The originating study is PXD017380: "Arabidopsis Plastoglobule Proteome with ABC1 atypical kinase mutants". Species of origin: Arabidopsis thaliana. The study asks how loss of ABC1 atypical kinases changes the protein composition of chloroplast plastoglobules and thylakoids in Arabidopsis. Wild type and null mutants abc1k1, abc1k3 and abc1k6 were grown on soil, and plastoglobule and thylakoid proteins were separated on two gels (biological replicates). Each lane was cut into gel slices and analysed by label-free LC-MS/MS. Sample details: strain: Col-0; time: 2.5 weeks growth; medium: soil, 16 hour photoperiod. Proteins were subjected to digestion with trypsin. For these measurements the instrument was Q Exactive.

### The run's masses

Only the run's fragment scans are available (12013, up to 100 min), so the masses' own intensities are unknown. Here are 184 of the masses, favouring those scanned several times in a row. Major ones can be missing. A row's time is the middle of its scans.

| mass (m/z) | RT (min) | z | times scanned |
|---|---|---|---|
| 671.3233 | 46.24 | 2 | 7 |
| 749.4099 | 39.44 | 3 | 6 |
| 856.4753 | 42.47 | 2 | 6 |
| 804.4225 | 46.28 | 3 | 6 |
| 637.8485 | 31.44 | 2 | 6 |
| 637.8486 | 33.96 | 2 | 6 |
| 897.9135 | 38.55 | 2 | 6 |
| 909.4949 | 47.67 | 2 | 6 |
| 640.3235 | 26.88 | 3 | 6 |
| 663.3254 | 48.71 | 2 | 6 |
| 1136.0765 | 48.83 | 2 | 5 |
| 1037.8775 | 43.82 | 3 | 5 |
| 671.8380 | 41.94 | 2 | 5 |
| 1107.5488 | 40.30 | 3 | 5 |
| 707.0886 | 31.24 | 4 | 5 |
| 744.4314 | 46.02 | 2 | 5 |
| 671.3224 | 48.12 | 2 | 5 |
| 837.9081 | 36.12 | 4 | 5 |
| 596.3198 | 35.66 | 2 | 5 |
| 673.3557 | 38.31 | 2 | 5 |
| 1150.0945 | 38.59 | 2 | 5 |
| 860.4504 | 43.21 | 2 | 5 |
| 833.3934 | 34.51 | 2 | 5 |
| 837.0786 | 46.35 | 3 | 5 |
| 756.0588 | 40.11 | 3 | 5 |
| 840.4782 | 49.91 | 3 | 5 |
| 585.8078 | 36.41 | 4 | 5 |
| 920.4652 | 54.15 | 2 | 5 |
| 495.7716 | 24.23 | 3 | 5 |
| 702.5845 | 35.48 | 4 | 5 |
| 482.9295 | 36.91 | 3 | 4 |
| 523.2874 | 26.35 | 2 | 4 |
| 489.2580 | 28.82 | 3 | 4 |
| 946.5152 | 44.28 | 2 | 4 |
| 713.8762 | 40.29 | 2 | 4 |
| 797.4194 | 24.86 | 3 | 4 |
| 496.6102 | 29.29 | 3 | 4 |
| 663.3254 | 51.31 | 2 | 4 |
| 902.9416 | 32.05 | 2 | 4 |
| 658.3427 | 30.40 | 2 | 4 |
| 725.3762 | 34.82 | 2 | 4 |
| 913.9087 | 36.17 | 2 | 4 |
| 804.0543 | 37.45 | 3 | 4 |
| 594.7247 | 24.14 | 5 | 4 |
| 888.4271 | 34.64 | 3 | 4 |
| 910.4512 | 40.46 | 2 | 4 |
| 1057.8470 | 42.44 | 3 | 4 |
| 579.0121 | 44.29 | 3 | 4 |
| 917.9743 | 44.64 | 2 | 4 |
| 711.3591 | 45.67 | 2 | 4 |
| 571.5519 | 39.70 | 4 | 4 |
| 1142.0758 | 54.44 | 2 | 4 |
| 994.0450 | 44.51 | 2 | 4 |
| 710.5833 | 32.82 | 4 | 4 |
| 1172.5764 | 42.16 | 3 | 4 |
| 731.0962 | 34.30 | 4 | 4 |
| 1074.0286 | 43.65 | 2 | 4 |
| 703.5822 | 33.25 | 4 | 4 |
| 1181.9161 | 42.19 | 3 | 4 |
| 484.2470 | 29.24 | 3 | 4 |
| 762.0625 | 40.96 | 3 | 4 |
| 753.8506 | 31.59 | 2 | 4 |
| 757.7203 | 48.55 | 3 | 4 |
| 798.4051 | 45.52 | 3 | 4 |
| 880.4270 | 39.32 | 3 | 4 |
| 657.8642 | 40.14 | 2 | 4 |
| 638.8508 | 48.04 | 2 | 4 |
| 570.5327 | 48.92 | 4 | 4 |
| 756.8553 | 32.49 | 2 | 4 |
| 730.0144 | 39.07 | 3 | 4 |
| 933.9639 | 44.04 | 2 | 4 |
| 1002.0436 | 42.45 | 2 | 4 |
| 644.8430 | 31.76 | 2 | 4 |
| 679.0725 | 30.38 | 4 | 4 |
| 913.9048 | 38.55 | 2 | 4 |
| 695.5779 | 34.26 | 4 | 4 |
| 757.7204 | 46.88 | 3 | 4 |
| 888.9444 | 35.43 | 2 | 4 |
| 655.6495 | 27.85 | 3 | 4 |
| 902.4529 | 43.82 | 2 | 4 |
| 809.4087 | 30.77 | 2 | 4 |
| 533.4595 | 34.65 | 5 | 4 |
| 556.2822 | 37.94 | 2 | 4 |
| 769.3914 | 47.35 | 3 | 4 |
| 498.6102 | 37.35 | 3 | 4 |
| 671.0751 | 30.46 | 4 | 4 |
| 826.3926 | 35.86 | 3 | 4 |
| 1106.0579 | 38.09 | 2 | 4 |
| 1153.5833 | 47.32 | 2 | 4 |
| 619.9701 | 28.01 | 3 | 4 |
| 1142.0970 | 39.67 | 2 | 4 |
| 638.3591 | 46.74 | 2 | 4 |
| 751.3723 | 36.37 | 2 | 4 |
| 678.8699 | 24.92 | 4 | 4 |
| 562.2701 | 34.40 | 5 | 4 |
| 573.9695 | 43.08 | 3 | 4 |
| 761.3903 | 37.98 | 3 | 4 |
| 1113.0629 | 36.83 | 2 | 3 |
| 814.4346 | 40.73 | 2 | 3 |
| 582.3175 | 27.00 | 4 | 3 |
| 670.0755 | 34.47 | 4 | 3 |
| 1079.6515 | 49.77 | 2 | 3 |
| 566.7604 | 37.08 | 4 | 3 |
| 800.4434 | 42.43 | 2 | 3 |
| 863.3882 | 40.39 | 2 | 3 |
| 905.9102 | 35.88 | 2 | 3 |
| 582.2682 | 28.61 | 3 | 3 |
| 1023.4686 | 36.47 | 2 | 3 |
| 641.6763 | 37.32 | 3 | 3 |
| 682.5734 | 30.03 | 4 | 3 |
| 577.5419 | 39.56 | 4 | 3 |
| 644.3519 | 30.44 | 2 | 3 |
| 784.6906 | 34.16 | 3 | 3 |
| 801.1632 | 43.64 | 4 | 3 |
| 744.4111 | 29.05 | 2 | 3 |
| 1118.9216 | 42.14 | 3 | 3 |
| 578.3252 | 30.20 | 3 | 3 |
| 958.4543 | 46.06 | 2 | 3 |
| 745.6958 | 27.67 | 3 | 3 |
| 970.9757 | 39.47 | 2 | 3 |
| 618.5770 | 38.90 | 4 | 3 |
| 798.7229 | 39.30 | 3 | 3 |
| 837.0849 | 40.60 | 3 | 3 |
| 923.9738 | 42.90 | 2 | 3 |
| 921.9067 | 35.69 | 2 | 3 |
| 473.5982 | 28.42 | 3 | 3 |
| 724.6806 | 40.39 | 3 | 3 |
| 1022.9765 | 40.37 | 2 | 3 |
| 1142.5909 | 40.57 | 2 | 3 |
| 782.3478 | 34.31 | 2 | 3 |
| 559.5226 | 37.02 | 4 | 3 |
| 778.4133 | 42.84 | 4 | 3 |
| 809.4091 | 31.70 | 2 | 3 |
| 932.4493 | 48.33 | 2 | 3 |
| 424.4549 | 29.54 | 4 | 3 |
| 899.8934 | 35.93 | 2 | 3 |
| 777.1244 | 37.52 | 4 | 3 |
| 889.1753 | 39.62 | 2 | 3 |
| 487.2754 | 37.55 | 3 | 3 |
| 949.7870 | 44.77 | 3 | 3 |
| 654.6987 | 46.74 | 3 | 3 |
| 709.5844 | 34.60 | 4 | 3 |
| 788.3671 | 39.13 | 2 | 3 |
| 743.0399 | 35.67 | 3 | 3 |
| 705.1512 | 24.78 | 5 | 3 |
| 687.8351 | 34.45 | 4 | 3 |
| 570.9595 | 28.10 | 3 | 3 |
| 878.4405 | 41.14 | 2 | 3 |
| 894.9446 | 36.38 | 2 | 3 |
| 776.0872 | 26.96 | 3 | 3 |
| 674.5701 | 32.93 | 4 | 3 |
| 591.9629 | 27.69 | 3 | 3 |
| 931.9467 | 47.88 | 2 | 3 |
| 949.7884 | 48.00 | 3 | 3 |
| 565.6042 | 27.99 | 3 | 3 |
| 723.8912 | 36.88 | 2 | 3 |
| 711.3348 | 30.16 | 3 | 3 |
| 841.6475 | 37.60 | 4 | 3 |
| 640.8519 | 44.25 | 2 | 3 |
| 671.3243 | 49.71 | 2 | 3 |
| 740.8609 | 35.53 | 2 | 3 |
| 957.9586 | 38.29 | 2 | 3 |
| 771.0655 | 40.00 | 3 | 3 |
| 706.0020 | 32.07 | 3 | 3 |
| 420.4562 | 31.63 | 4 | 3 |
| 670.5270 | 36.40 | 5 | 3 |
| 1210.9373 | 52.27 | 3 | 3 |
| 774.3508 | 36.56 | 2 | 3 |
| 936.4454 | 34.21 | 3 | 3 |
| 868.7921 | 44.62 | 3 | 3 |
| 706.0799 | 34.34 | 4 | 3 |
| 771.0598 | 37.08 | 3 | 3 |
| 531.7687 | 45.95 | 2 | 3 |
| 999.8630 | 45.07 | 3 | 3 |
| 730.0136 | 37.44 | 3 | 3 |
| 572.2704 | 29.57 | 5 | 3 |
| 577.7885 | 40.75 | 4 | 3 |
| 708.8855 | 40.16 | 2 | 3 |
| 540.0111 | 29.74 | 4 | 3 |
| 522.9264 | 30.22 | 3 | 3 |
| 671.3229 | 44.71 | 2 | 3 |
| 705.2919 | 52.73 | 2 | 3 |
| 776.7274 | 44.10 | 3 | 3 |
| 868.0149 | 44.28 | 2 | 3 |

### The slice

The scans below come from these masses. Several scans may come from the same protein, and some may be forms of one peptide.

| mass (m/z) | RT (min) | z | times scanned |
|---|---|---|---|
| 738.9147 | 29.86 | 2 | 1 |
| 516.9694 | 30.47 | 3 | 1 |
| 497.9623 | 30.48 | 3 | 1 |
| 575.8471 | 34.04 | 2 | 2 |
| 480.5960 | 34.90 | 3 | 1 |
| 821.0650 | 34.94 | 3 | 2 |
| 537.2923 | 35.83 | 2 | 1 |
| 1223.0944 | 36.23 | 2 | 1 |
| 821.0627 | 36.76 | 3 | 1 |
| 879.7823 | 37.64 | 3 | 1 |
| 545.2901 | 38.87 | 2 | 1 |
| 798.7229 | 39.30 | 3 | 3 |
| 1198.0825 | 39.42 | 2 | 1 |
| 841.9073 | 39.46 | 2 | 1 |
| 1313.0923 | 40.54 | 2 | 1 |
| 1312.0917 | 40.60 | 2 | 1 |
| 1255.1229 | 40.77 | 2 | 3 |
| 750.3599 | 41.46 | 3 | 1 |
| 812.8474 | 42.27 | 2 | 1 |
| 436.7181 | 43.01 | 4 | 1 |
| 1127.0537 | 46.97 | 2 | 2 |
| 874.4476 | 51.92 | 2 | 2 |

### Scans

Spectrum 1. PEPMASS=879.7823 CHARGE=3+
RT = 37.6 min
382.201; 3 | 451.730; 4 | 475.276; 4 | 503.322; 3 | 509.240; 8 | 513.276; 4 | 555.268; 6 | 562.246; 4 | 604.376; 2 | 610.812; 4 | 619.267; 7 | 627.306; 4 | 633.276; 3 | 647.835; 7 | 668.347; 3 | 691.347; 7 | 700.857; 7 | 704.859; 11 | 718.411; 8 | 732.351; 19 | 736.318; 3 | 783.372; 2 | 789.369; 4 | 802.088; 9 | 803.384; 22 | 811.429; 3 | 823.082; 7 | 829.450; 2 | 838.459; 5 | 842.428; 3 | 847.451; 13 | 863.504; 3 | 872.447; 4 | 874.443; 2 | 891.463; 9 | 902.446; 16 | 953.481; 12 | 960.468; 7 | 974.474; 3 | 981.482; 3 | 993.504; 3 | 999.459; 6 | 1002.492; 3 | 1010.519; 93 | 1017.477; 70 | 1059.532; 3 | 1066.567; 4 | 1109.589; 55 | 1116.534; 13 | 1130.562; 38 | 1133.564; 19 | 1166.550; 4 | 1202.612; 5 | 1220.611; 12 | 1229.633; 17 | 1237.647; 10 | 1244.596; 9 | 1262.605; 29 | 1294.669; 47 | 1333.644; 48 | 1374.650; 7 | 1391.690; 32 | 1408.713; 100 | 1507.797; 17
Best candidate: LGPGM(ox)M(ox)IAVDLVNGQVYENTEVKK 0.99
Peak identities:
1408.71	y12
1010.52	y8
1017.48	b10
1109.59	y9
1294.67	y11
1130.56	b11
1391.69	y12-NH3
803.38	b8
732.35	b7
1229.63	b12
1507.80	y13
902.45	b9
847.45	y7
953.48	b10-CH4SO
1220.61	y10-NH3
704.86	y12++
1237.65	y10
718.41	y6
619.27	b6
823.08	y22+++
647.84	y11++
999.46	b10-H2O
1066.57	b11-CH4SO
610.81	y10-NH3++
633.28	PGM(ox)M(ox)IA internal
668.35	b7-CH4SO
993.50	y8-NH3
503.32	y4
829.45	y7-H2O
604.38	y5

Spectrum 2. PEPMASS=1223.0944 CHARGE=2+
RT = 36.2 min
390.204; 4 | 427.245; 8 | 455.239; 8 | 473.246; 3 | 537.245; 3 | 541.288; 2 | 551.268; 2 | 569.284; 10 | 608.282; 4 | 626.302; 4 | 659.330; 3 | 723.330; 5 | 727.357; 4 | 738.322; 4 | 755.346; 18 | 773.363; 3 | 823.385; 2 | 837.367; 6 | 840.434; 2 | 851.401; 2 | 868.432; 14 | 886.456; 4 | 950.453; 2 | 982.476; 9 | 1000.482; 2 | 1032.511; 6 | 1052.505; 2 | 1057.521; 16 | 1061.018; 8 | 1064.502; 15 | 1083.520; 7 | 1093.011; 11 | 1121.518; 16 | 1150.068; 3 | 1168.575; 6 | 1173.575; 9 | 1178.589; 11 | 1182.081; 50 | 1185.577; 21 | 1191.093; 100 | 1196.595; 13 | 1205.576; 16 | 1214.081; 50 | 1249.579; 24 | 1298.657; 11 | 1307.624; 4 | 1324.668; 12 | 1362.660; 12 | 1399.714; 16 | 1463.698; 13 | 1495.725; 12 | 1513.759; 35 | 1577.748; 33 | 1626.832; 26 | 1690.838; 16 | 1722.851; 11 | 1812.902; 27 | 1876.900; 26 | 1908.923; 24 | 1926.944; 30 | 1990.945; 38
Best candidate: FLGHNGEINTIQGNLNWM(ox)QSR 0.99
Peak identities:
1191.09	precursor-CH4SO++
1214.08	precursor-H2O++
1990.95	y17
1513.76	y13-CH4SO
1577.75	y13
1926.94	y17-CH4SO
1812.90	y16-CH4SO
1626.83	y14-CH4SO
1876.90	y16
1249.58	y10
1908.92	b17
1185.58	y10-CH4SO
755.35	b7
1121.52	y9
1057.52	y9-CH4SO
1399.71	y12-CH4SO
1690.84	y14
1064.50	y8
868.43	b8
1463.70	y12
1196.60	b11
1324.67	b12
1362.66	y11
1495.73	b14
1722.85	b16
1178.59	b11-H2O
1093.01	y19++
1298.66	y11-CH4SO
569.28	b5
982.48	b9
427.25	a4
1061.02	y19-CH4SO++
455.24	b4
1083.52	b10
837.37	y6
723.33	y5
626.30	b6
886.46	y7-CH4SO
390.20	y3
738.32	b7-NH3
1307.62	b12-NH3
727.36	a7
659.33	y5-CH4SO
537.25	y4
473.25	y4-CH4SO
950.45	y7
551.27	b5-H2O
851.40	b8-NH3
840.43	a8
541.29	a5

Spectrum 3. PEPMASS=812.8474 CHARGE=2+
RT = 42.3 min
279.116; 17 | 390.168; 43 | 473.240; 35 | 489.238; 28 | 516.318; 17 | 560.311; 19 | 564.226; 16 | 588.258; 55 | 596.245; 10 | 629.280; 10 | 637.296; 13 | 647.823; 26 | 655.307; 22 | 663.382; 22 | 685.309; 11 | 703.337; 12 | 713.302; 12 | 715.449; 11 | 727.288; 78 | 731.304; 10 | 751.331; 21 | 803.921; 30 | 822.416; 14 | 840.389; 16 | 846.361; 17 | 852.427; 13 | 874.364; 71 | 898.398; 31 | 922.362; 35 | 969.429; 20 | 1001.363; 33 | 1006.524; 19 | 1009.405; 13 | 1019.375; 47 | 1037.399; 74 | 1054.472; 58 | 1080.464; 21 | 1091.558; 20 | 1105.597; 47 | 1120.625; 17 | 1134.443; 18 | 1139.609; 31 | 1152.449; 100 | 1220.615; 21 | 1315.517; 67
Best candidate: YPEVVDFYDYYK + an aluminium ion in place of three protons (+23.958 Da) (site open) 0.90
Peak identities:
1152.45	b9
727.29	b6
1037.40	b8
874.36	b7
1315.52	b10
588.26	y4
1019.38	y7-H2O
390.17	b3
473.24	y3
898.40	y6
489.24	b4
751.33	y5
1134.44	b9-H2O
846.36	a7
564.23	PEVVD(al) internal
731.30	y11++

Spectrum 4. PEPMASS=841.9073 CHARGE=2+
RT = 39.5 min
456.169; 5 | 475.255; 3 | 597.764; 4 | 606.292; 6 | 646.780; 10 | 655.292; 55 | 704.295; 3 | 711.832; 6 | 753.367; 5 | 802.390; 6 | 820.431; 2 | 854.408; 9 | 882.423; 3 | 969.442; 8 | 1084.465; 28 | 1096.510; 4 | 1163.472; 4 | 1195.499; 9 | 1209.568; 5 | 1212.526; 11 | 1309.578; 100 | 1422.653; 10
Best candidate: IFLPQDDTFMQEAK 0.99
Peak identities:
1309.58	y11
655.29	y11++
1084.47	y9
1212.53	y10
646.78	y11-NH3++
1422.65	y12
1195.50	y10-NH3
854.41	y7
969.44	y8
606.29	y5
711.83	y12++
753.37	y6
597.76	y10-H2O++
475.26	y4
704.30	PQDDTF internal

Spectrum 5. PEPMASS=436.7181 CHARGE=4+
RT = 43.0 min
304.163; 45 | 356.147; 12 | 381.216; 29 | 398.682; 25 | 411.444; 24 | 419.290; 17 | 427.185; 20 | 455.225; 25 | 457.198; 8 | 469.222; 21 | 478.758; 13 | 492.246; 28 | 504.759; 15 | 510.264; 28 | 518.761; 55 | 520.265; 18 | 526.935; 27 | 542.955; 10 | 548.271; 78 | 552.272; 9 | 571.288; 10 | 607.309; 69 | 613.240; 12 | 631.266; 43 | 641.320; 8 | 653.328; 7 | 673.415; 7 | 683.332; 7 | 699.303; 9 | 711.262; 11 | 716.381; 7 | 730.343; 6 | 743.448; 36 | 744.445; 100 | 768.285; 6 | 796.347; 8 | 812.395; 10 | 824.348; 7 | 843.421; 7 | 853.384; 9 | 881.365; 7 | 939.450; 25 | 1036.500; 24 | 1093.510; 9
Best candidate: unassigned

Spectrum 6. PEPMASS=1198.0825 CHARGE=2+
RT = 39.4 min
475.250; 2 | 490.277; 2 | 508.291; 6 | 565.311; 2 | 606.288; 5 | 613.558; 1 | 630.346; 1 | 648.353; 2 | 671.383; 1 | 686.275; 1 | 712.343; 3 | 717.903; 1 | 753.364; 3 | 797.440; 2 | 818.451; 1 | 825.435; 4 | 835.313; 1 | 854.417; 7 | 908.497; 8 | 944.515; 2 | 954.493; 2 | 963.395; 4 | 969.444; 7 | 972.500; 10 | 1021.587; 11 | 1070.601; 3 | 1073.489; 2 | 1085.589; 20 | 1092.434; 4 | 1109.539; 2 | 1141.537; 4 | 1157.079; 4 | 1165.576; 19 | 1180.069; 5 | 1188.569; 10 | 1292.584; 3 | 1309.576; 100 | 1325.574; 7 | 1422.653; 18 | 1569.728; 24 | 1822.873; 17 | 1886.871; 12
Best candidate: LHTGVGM(ox)IFLPQDDTFMQEAK selected as M+1 0.99
Peak identities:
1309.58	y11
1569.73	y13
1085.59	b10
1165.58	precursor-CH4SO++
1422.65	y12
1822.87	y16-CH4SO
1886.87	y16
1021.59	b10-CH4SO
972.50	b9
1188.57	precursor-H2O++
908.50	b9-CH4SO
969.44	y8
854.42	y7
508.29	b5
606.29	y5
825.44	b8
712.34	b7
753.36	y6
490.28	b5-H2O
797.44	a8
565.31	b6
954.49	b9-H2O
475.25	y4

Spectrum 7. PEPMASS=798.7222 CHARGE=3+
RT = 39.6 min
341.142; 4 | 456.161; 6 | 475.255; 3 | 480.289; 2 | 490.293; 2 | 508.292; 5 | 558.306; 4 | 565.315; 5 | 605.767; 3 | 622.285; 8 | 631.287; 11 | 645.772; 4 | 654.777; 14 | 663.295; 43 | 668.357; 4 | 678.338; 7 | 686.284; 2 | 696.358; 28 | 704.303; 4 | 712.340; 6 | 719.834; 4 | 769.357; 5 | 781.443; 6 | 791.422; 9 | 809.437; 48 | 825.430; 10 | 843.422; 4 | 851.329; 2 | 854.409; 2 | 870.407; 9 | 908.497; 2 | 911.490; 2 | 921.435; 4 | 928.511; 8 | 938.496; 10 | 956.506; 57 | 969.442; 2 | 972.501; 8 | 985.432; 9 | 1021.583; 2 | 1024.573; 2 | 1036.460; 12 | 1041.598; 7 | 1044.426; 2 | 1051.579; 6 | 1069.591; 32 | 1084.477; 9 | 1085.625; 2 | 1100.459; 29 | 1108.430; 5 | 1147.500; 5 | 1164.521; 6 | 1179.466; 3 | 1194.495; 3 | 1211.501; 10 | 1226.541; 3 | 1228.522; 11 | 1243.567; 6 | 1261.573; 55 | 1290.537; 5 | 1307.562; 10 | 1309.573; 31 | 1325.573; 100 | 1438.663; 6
Best candidate: LHTGVGMIFLPQDDTFM(ox)QEAK 0.99
Peak identities:
1325.57	y11
956.51	b9
1261.57	y11-CH4SO
809.44	b8
663.30	y11++
1069.59	b10
1100.46	y9
696.36	b7
654.78	y11-NH3++
1036.46	y9-CH4SO
1228.52	y10
631.29	y11-CH4SO++
1211.50	y10-NH3
1307.56	y11-H2O
938.50	b9-H2O
870.41	y7
985.43	y8
791.42	b8-H2O
928.51	a9
622.29	y5
678.34	b7-H2O
1041.60	a10
781.44	a8
1164.52	y10-CH4SO
1051.58	b10-H2O
1438.66	y12
565.32	b6
769.36	y6
508.29	b5
719.83	y12++
668.36	a7
921.44	y8-CH4SO
475.26	y4
605.77	y10-H2O++

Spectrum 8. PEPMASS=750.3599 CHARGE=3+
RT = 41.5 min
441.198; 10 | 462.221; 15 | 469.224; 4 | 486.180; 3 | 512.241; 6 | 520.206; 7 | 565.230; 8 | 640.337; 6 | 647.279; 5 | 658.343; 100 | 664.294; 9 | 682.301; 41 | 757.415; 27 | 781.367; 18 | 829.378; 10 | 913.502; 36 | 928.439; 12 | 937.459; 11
Best candidate: TSDNFVYVASEVGVVPVDEAK with an aluminium ion in place of three protons (+23.958 Da); the site is not settled 0.40
Peak identities:
682.30	y6
781.37	y7
937.46	y9
664.29	b6
565.23	b5
486.18	y4

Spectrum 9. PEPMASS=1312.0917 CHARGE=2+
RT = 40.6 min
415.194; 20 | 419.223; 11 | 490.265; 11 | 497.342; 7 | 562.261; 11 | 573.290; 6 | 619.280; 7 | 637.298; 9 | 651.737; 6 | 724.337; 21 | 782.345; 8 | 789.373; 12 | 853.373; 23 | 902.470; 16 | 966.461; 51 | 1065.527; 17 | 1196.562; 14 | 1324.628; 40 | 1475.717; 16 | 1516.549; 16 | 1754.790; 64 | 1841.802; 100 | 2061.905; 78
Best candidate: SQQAFGYSSEDVQMVIESM(ox)ASQGK 0.99
Peak identities:
1841.80	y17
2061.91	y19
1754.79	y16
966.46	y9
1324.63	y12
853.37	y8
724.34	y7
415.19	b4
1065.53	y10
1196.56	y11
789.37	y8-CH4SO
419.22	y4
490.27	y5
562.26	b5
637.30	y6
782.35	b7
619.28	b6

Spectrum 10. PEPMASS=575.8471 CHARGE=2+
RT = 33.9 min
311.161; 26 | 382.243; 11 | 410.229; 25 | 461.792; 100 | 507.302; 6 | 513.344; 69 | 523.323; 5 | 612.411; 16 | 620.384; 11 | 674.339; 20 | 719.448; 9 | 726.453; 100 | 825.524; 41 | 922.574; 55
Best candidate: EVPVNVPIVGK 0.99
Peak identities:
726.45	y7
461.79	y9++
513.34	y5
922.57	y9
825.52	y8
612.41	y6
620.38	PVNVPI internal

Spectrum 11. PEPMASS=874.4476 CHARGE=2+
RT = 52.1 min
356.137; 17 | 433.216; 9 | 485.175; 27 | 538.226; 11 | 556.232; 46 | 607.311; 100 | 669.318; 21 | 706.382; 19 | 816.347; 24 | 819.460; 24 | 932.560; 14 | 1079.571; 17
Best candidate: (fo)-TPEEALM(ox)ILVPEAYK 0.35
Peak identities:
607.31	y5
556.23	b5
819.46	y7
816.35	b7
669.32	b6
706.38	y6
1079.57	y9
932.56	y8
538.23	b5-H2O

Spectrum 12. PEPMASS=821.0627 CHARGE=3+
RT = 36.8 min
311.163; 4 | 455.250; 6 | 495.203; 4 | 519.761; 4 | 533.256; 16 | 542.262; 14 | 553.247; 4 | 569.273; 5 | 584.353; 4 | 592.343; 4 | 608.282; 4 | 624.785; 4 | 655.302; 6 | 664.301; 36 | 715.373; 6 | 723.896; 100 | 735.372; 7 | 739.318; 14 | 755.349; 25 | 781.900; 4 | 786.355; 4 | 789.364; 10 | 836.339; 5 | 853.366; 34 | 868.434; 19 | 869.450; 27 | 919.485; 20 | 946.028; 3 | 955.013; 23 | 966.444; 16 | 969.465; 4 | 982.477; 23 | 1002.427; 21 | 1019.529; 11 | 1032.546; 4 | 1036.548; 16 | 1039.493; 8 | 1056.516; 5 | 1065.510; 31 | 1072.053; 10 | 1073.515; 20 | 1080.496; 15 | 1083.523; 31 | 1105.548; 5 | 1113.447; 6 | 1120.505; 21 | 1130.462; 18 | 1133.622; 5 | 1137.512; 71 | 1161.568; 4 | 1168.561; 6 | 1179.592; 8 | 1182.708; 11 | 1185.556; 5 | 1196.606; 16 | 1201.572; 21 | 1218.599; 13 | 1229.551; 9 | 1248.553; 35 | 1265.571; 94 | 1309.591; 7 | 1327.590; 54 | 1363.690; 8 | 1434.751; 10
Relative to scan 2, the neutral mass is about 15.99 Da heavier. Shared peaks include that scan's b5, b7, b8, b9, b10 and b11. Shifted by that mass: scan 2's y4 to 553.25, y5 to 739.32, y6 to 853.37, y7 to 966.44, y8 to 1080.50.
Best candidate: FLGHNGEINTIQGNLNWM(diox)QSR 0.80; FLGHNGEINTIQGNLNW(diox)MQSR 0.05
Peak identities (best match):
1265.57	y10
1137.51	y9
1248.55	y10-NH3
853.37	y6
1065.51	b10-H2O
1083.52	b10
755.35	b7
982.48	b9
1120.51	y9-NH3
868.43	b8
533.26	b10-H2O++
966.44	y7
1196.61	b11
1080.50	y8
542.26	b10++
739.32	y5
1363.69	b13-H2O
1179.59	b11-NH3
836.34	y6-NH3
569.27	b5
553.25	y4
624.79	y10-NH3++

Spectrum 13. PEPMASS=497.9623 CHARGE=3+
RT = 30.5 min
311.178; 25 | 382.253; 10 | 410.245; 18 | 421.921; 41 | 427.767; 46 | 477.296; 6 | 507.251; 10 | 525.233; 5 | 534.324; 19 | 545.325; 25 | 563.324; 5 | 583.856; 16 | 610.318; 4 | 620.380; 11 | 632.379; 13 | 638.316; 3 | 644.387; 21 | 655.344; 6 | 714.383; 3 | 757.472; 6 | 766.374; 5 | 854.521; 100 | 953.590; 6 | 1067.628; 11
Compared with scan 10, the neutral mass is about 341.19 Da heavier. Shifted by that mass, divided by the ion's charge: scan 10's y5 to 854.52 (y8 here), y6 to 953.59 (y9 here), y7 to 1067.63 (y10 here), y9++ to 632.38 (y12++ here).
Best candidate: EVPVNVPIVGKNAR 0.99
Peak identities:
854.52	y8
427.77	y8++
545.33	y5
644.39	y6
534.32	y10++
410.25	VPVN internal
583.86	y11++
632.38	y12++
1067.63	y10
620.38	PVNVPI internal
757.47	y7
477.30	y9++
953.59	y9

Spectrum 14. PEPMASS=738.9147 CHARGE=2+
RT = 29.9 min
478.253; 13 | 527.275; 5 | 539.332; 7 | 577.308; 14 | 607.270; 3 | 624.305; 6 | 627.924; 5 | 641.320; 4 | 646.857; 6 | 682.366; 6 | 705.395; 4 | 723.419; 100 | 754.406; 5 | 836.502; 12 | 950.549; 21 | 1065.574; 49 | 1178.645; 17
Best candidate: IANLDNIPSHGVVK 0.99
Peak identities:
723.42	y7
1065.57	y10
950.55	y9
1178.65	y11
577.31	PSHGVV internal
836.50	y8
539.33	y5
624.31	b6-NH3
646.86	y12++
682.37	y13++
754.41	b7
527.28	b5
641.32	b6
705.40	y7-H2O

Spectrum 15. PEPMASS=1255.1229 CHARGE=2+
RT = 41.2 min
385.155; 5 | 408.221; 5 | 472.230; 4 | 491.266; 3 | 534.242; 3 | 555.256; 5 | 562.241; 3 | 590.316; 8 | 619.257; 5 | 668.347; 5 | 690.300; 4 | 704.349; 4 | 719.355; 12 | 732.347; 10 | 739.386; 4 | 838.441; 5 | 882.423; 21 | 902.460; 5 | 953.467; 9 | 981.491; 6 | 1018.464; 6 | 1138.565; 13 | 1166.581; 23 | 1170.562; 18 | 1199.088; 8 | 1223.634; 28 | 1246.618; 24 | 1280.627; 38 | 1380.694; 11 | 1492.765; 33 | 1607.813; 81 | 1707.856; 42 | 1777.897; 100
Against scan 1, this peptide measures about 128.09 Da lighter. Shared peaks include scan 1's b6, b7 and b9. Moved by the same mass: that scan's y6 to 590.32 (y5 here), y7 to 719.36 (y6 here), y8 to 882.42 (y7 here), y9 to 981.49 (y8 here), y11 to 1166.58 (y10 here).
Best candidate: LGPGM(ox)M(ox)IAVDLVNGQVYENTEVK 0.98
Peak identities:
1777.90	y16
1607.81	y14
1280.63	y11
1492.77	y13
1246.62	precursor-NH3++
1166.58	y10
882.42	y7
719.36	y6
732.35	b7
590.32	y5
981.49	y8
619.26	b6
902.46	b9
668.35	b7-CH4SO
739.39	b8-CH4SO
704.35	a7
472.23	b5
562.24	PGM(ox)M(ox)I internal

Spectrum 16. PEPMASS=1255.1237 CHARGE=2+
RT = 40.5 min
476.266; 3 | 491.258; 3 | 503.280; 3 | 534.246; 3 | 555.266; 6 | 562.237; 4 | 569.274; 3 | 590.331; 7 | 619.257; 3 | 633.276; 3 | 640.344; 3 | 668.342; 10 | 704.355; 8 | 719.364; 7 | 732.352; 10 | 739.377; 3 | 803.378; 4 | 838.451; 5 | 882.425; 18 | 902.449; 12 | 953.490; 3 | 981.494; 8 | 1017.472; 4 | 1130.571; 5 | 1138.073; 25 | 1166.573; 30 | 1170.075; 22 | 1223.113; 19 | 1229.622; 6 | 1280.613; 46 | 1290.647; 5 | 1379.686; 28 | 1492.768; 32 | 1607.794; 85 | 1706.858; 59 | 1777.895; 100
The same precursor as scan 15. The peaks in common include scan 15's y6, y7, y8, y10, y11, y13, y14 and y16.
Best candidate: LGPGM(ox)M(ox)IAVDLVNGQVYENTEVK 0.98
Peak identities:
1777.90	y16
1607.79	y14
1706.86	y15
1280.61	y11
1492.77	y13
1166.57	y10
1379.69	y12
1138.07	y21-CH4SO++
1170.08	y21++
882.43	y7
902.45	b9
732.35	b7
668.34	b7-CH4SO
981.49	y8
719.36	y6
1229.62	b12
838.45	b9-CH4SO
1130.57	b11
1017.47	b10
562.24	PGM(ox)M(ox)I internal
803.38	b8
476.27	y4
739.38	b8-CH4SO
619.26	b6
633.28	PGM(ox)M(ox)IA internal

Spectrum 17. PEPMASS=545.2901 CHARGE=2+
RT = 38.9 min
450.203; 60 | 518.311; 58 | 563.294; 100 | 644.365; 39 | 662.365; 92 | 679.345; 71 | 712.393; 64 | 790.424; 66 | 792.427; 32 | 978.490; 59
Best candidate: EGLQVLGW(diox)R 0.85
Peak identities:
563.29	y4
662.37	y5
790.42	y6
450.20	y3

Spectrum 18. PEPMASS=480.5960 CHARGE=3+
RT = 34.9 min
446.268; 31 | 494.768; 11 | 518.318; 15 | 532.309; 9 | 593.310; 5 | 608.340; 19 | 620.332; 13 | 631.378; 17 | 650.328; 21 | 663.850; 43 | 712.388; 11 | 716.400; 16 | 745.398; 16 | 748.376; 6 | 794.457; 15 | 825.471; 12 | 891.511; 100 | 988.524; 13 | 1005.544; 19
Best candidate: ISSFNPYGKWIK 0.99
Peak identities:
891.51	y7
663.85	y11++
446.27	y3
1005.54	y8
794.46	y6
988.52	y8-NH3
620.33	y10++
494.77	y8-NH3++

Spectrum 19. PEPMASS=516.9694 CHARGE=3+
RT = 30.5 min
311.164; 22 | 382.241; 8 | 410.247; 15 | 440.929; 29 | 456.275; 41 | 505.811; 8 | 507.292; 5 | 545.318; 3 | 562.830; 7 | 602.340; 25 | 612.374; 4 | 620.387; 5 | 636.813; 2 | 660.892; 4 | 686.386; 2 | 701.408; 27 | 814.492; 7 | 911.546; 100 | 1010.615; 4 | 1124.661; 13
Relative to scan 13, the neutral mass is about 57.02 Da heavier. Shifted by that mass, divided by the ion's charge: that scan's y5 to 602.34, y6 to 701.41, y7 to 814.49, y8 to 911.55, y8++ to 456.28.
Best candidate: EVPVNVPIVGK(cam)NAR 0.70
Peak identities:
911.55	y8
456.28	y8++
440.93	y12+++
701.41	y6
602.34	y5
1124.66	y10
505.81	y9++
562.83	y10++
814.49	y7
507.29	PVNVP internal
660.89	y12++
1010.62	y9
545.32	y4

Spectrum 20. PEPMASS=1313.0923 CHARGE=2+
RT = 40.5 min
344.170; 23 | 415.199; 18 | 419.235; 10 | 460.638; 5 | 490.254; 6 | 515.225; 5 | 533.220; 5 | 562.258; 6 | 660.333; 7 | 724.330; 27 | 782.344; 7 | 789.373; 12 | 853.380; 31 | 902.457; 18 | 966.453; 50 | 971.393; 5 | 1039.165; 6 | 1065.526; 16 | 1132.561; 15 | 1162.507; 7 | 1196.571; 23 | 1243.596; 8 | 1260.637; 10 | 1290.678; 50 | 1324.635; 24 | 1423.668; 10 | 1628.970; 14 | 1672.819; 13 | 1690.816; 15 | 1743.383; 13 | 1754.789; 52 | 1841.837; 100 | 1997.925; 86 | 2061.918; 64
Best candidate: SQQAFGYSSEDVQMVIESM(ox)ASQGK selected as M+2 0.99
Peak identities:
1841.84	y17
1997.93	y19-CH4SO
2061.92	y19
1754.79	y16
966.45	y9
853.38	y8
724.33	y7
1324.64	y12
1196.57	y11
902.46	y9-CH4SO
415.20	b4
1065.53	y10
1132.56	y11-CH4SO
789.37	y8-CH4SO
1423.67	y13
782.34	b7
660.33	y7-CH4SO
490.25	y5
562.26	b5

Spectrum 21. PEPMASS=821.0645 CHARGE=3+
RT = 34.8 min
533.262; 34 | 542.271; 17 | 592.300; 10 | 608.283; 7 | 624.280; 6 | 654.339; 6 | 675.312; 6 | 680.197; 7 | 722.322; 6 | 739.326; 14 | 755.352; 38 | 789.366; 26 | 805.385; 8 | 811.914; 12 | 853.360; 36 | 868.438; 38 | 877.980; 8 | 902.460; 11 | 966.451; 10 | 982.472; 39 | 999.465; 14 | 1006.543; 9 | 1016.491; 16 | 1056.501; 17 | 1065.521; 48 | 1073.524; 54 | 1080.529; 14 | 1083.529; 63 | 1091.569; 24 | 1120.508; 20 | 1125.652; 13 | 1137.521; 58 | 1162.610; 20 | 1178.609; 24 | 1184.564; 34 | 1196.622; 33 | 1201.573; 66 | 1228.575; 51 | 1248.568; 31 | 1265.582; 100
Best candidate: FLGHNGEINTIQGNLNW(ox)M(ox)QSR 0.35
Peak identities:
1265.58	y10
1201.57	y10-CH4SO
1083.53	b10
1137.52	y9
1073.52	y9-CH4SO
1065.52	b10-H2O
982.47	b9
755.35	b7
868.44	b8
853.36	y6
533.26	b10-H2O++
1196.62	b11
1248.57	y10-NH3
789.37	y6-CH4SO
1178.61	b11-H2O
1120.51	y9-NH3
542.27	b10++
739.33	y5
902.46	y7-CH4SO
966.45	y7
624.28	y10-H2O++

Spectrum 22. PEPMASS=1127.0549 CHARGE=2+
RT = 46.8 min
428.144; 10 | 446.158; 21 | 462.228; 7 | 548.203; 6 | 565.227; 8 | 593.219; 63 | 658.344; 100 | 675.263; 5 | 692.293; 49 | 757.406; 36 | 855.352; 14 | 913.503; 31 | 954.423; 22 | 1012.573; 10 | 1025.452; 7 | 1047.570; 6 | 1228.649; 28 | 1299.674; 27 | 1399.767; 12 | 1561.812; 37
Best candidate: (fo)-TSDNFVYVASEVGVVPVDEAK 0.75; TS(fo)DNFVYVASEVGVVPVDEAK 0.10
Peak identities (best match):
658.34	y6
593.22	b5
692.29	b6
1561.81	y15
757.41	y7
913.50	y9
1228.65	y12
1299.67	y13
954.42	b8
446.16	b4
855.35	b7
1012.57	y10
428.14	b4-H2O
565.23	a5
462.23	y4
1025.45	b9
675.26	b6-NH3

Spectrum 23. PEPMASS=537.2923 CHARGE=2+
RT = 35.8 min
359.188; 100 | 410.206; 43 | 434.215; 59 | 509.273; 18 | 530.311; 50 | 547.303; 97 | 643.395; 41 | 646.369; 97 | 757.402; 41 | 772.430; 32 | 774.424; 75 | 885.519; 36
Against scan 17, this peptide measures about 16.00 Da lighter. Moved by the same mass: scan 17's y3 to 434.22, y4 to 547.30, y5 to 646.37, y6 to 774.42.
Best candidate: EGLQVLGW(ox)R 0.70
Peak identities:
646.37	y5
547.30	y4
774.42	y6
434.22	y3
410.21	b4-H2O
757.40	y6-NH3
509.27	b5-H2O

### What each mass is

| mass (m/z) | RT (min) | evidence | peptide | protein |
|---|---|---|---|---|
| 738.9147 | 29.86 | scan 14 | IANLDNIPSHGVVK | GLU1 |
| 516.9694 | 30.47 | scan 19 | EVPVNVPIVGK(cam)NAR (uncertain) | GLU1, if the peptide is right |
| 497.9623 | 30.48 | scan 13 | EVPVNVPIVGKNAR | GLU1 |
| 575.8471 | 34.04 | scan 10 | EVPVNVPIVGK | GLU1 |
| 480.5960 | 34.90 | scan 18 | ISSFNPYGKWIK | GLU1 |
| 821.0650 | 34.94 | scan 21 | FLGHNGEINTIQGNLNW(ox)M(ox)QSR (only a guess) | GLU1, if the peptide is right |
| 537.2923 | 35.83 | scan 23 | EGLQVLGW(ox)R (uncertain) | GLU1, if the peptide is right |
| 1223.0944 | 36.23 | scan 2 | FLGHNGEINTIQGNLNWM(ox)QSR | GLU1 |
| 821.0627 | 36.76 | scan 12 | FLGHNGEINTIQGNLNWM(diox)QSR (site uncertain) | GLU1 |
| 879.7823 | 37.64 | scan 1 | LGPGM(ox)M(ox)IAVDLVNGQVYENTEVKK | GLU1 |
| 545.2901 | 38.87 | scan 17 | EGLQVLGW(diox)R | GLU1 |
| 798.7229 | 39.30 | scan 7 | LHTGVGMIFLPQDDTFM(ox)QEAK | GLU1 |
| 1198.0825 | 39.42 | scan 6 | LHTGVGM(ox)IFLPQDDTFMQEAK selected as M+1 | GLU1 |
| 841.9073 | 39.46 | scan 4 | IFLPQDDTFMQEAK | GLU1 |
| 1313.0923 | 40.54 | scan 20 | SQQAFGYSSEDVQMVIESM(ox)ASQGK selected as M+2 | GLU1 |
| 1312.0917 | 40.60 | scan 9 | SQQAFGYSSEDVQMVIESM(ox)ASQGK | GLU1 |
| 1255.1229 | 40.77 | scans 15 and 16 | LGPGM(ox)M(ox)IAVDLVNGQVYENTEVK | GLU1 |
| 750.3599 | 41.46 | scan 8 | TSDNFVYVASEVGVVPVDEAK with an aluminium ion in place of three protons (+23.958 Da) (unlocalised) (only a guess) | GLU1, if the peptide is right |
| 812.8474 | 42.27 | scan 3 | YPEVVDFYDYYK + an aluminium ion in place of three protons (+23.958 Da) (site open) | GLU1 |
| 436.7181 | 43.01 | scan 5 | unknown | - |
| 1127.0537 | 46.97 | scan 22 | (fo)-TSDNFVYVASEVGVVPVDEAK (site uncertain) | GLU1 |
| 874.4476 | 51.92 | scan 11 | (fo)-TPEEALM(ox)ILVPEAYK (only a guess) | GLU1, if the peptide is right |

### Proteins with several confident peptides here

- Scans 1, 2, 3, 4, 6, 7, 9, 10, 12, 13, 14, 15, 16, 17, 18, 20 and 22: 13 peptides of Ferredoxin-dependent glutamate synthase 1, chloroplastic/mitochondrial (GLU1, Q9ZNZ7). These scans cover residues 111-124, 175-195, 205-227, 333-353, 419-430, 467-487, 494-517, 519-530 and 555-578 of its 1622 residues. Scans 8, 11, 19, 21 and 23 may belong here too.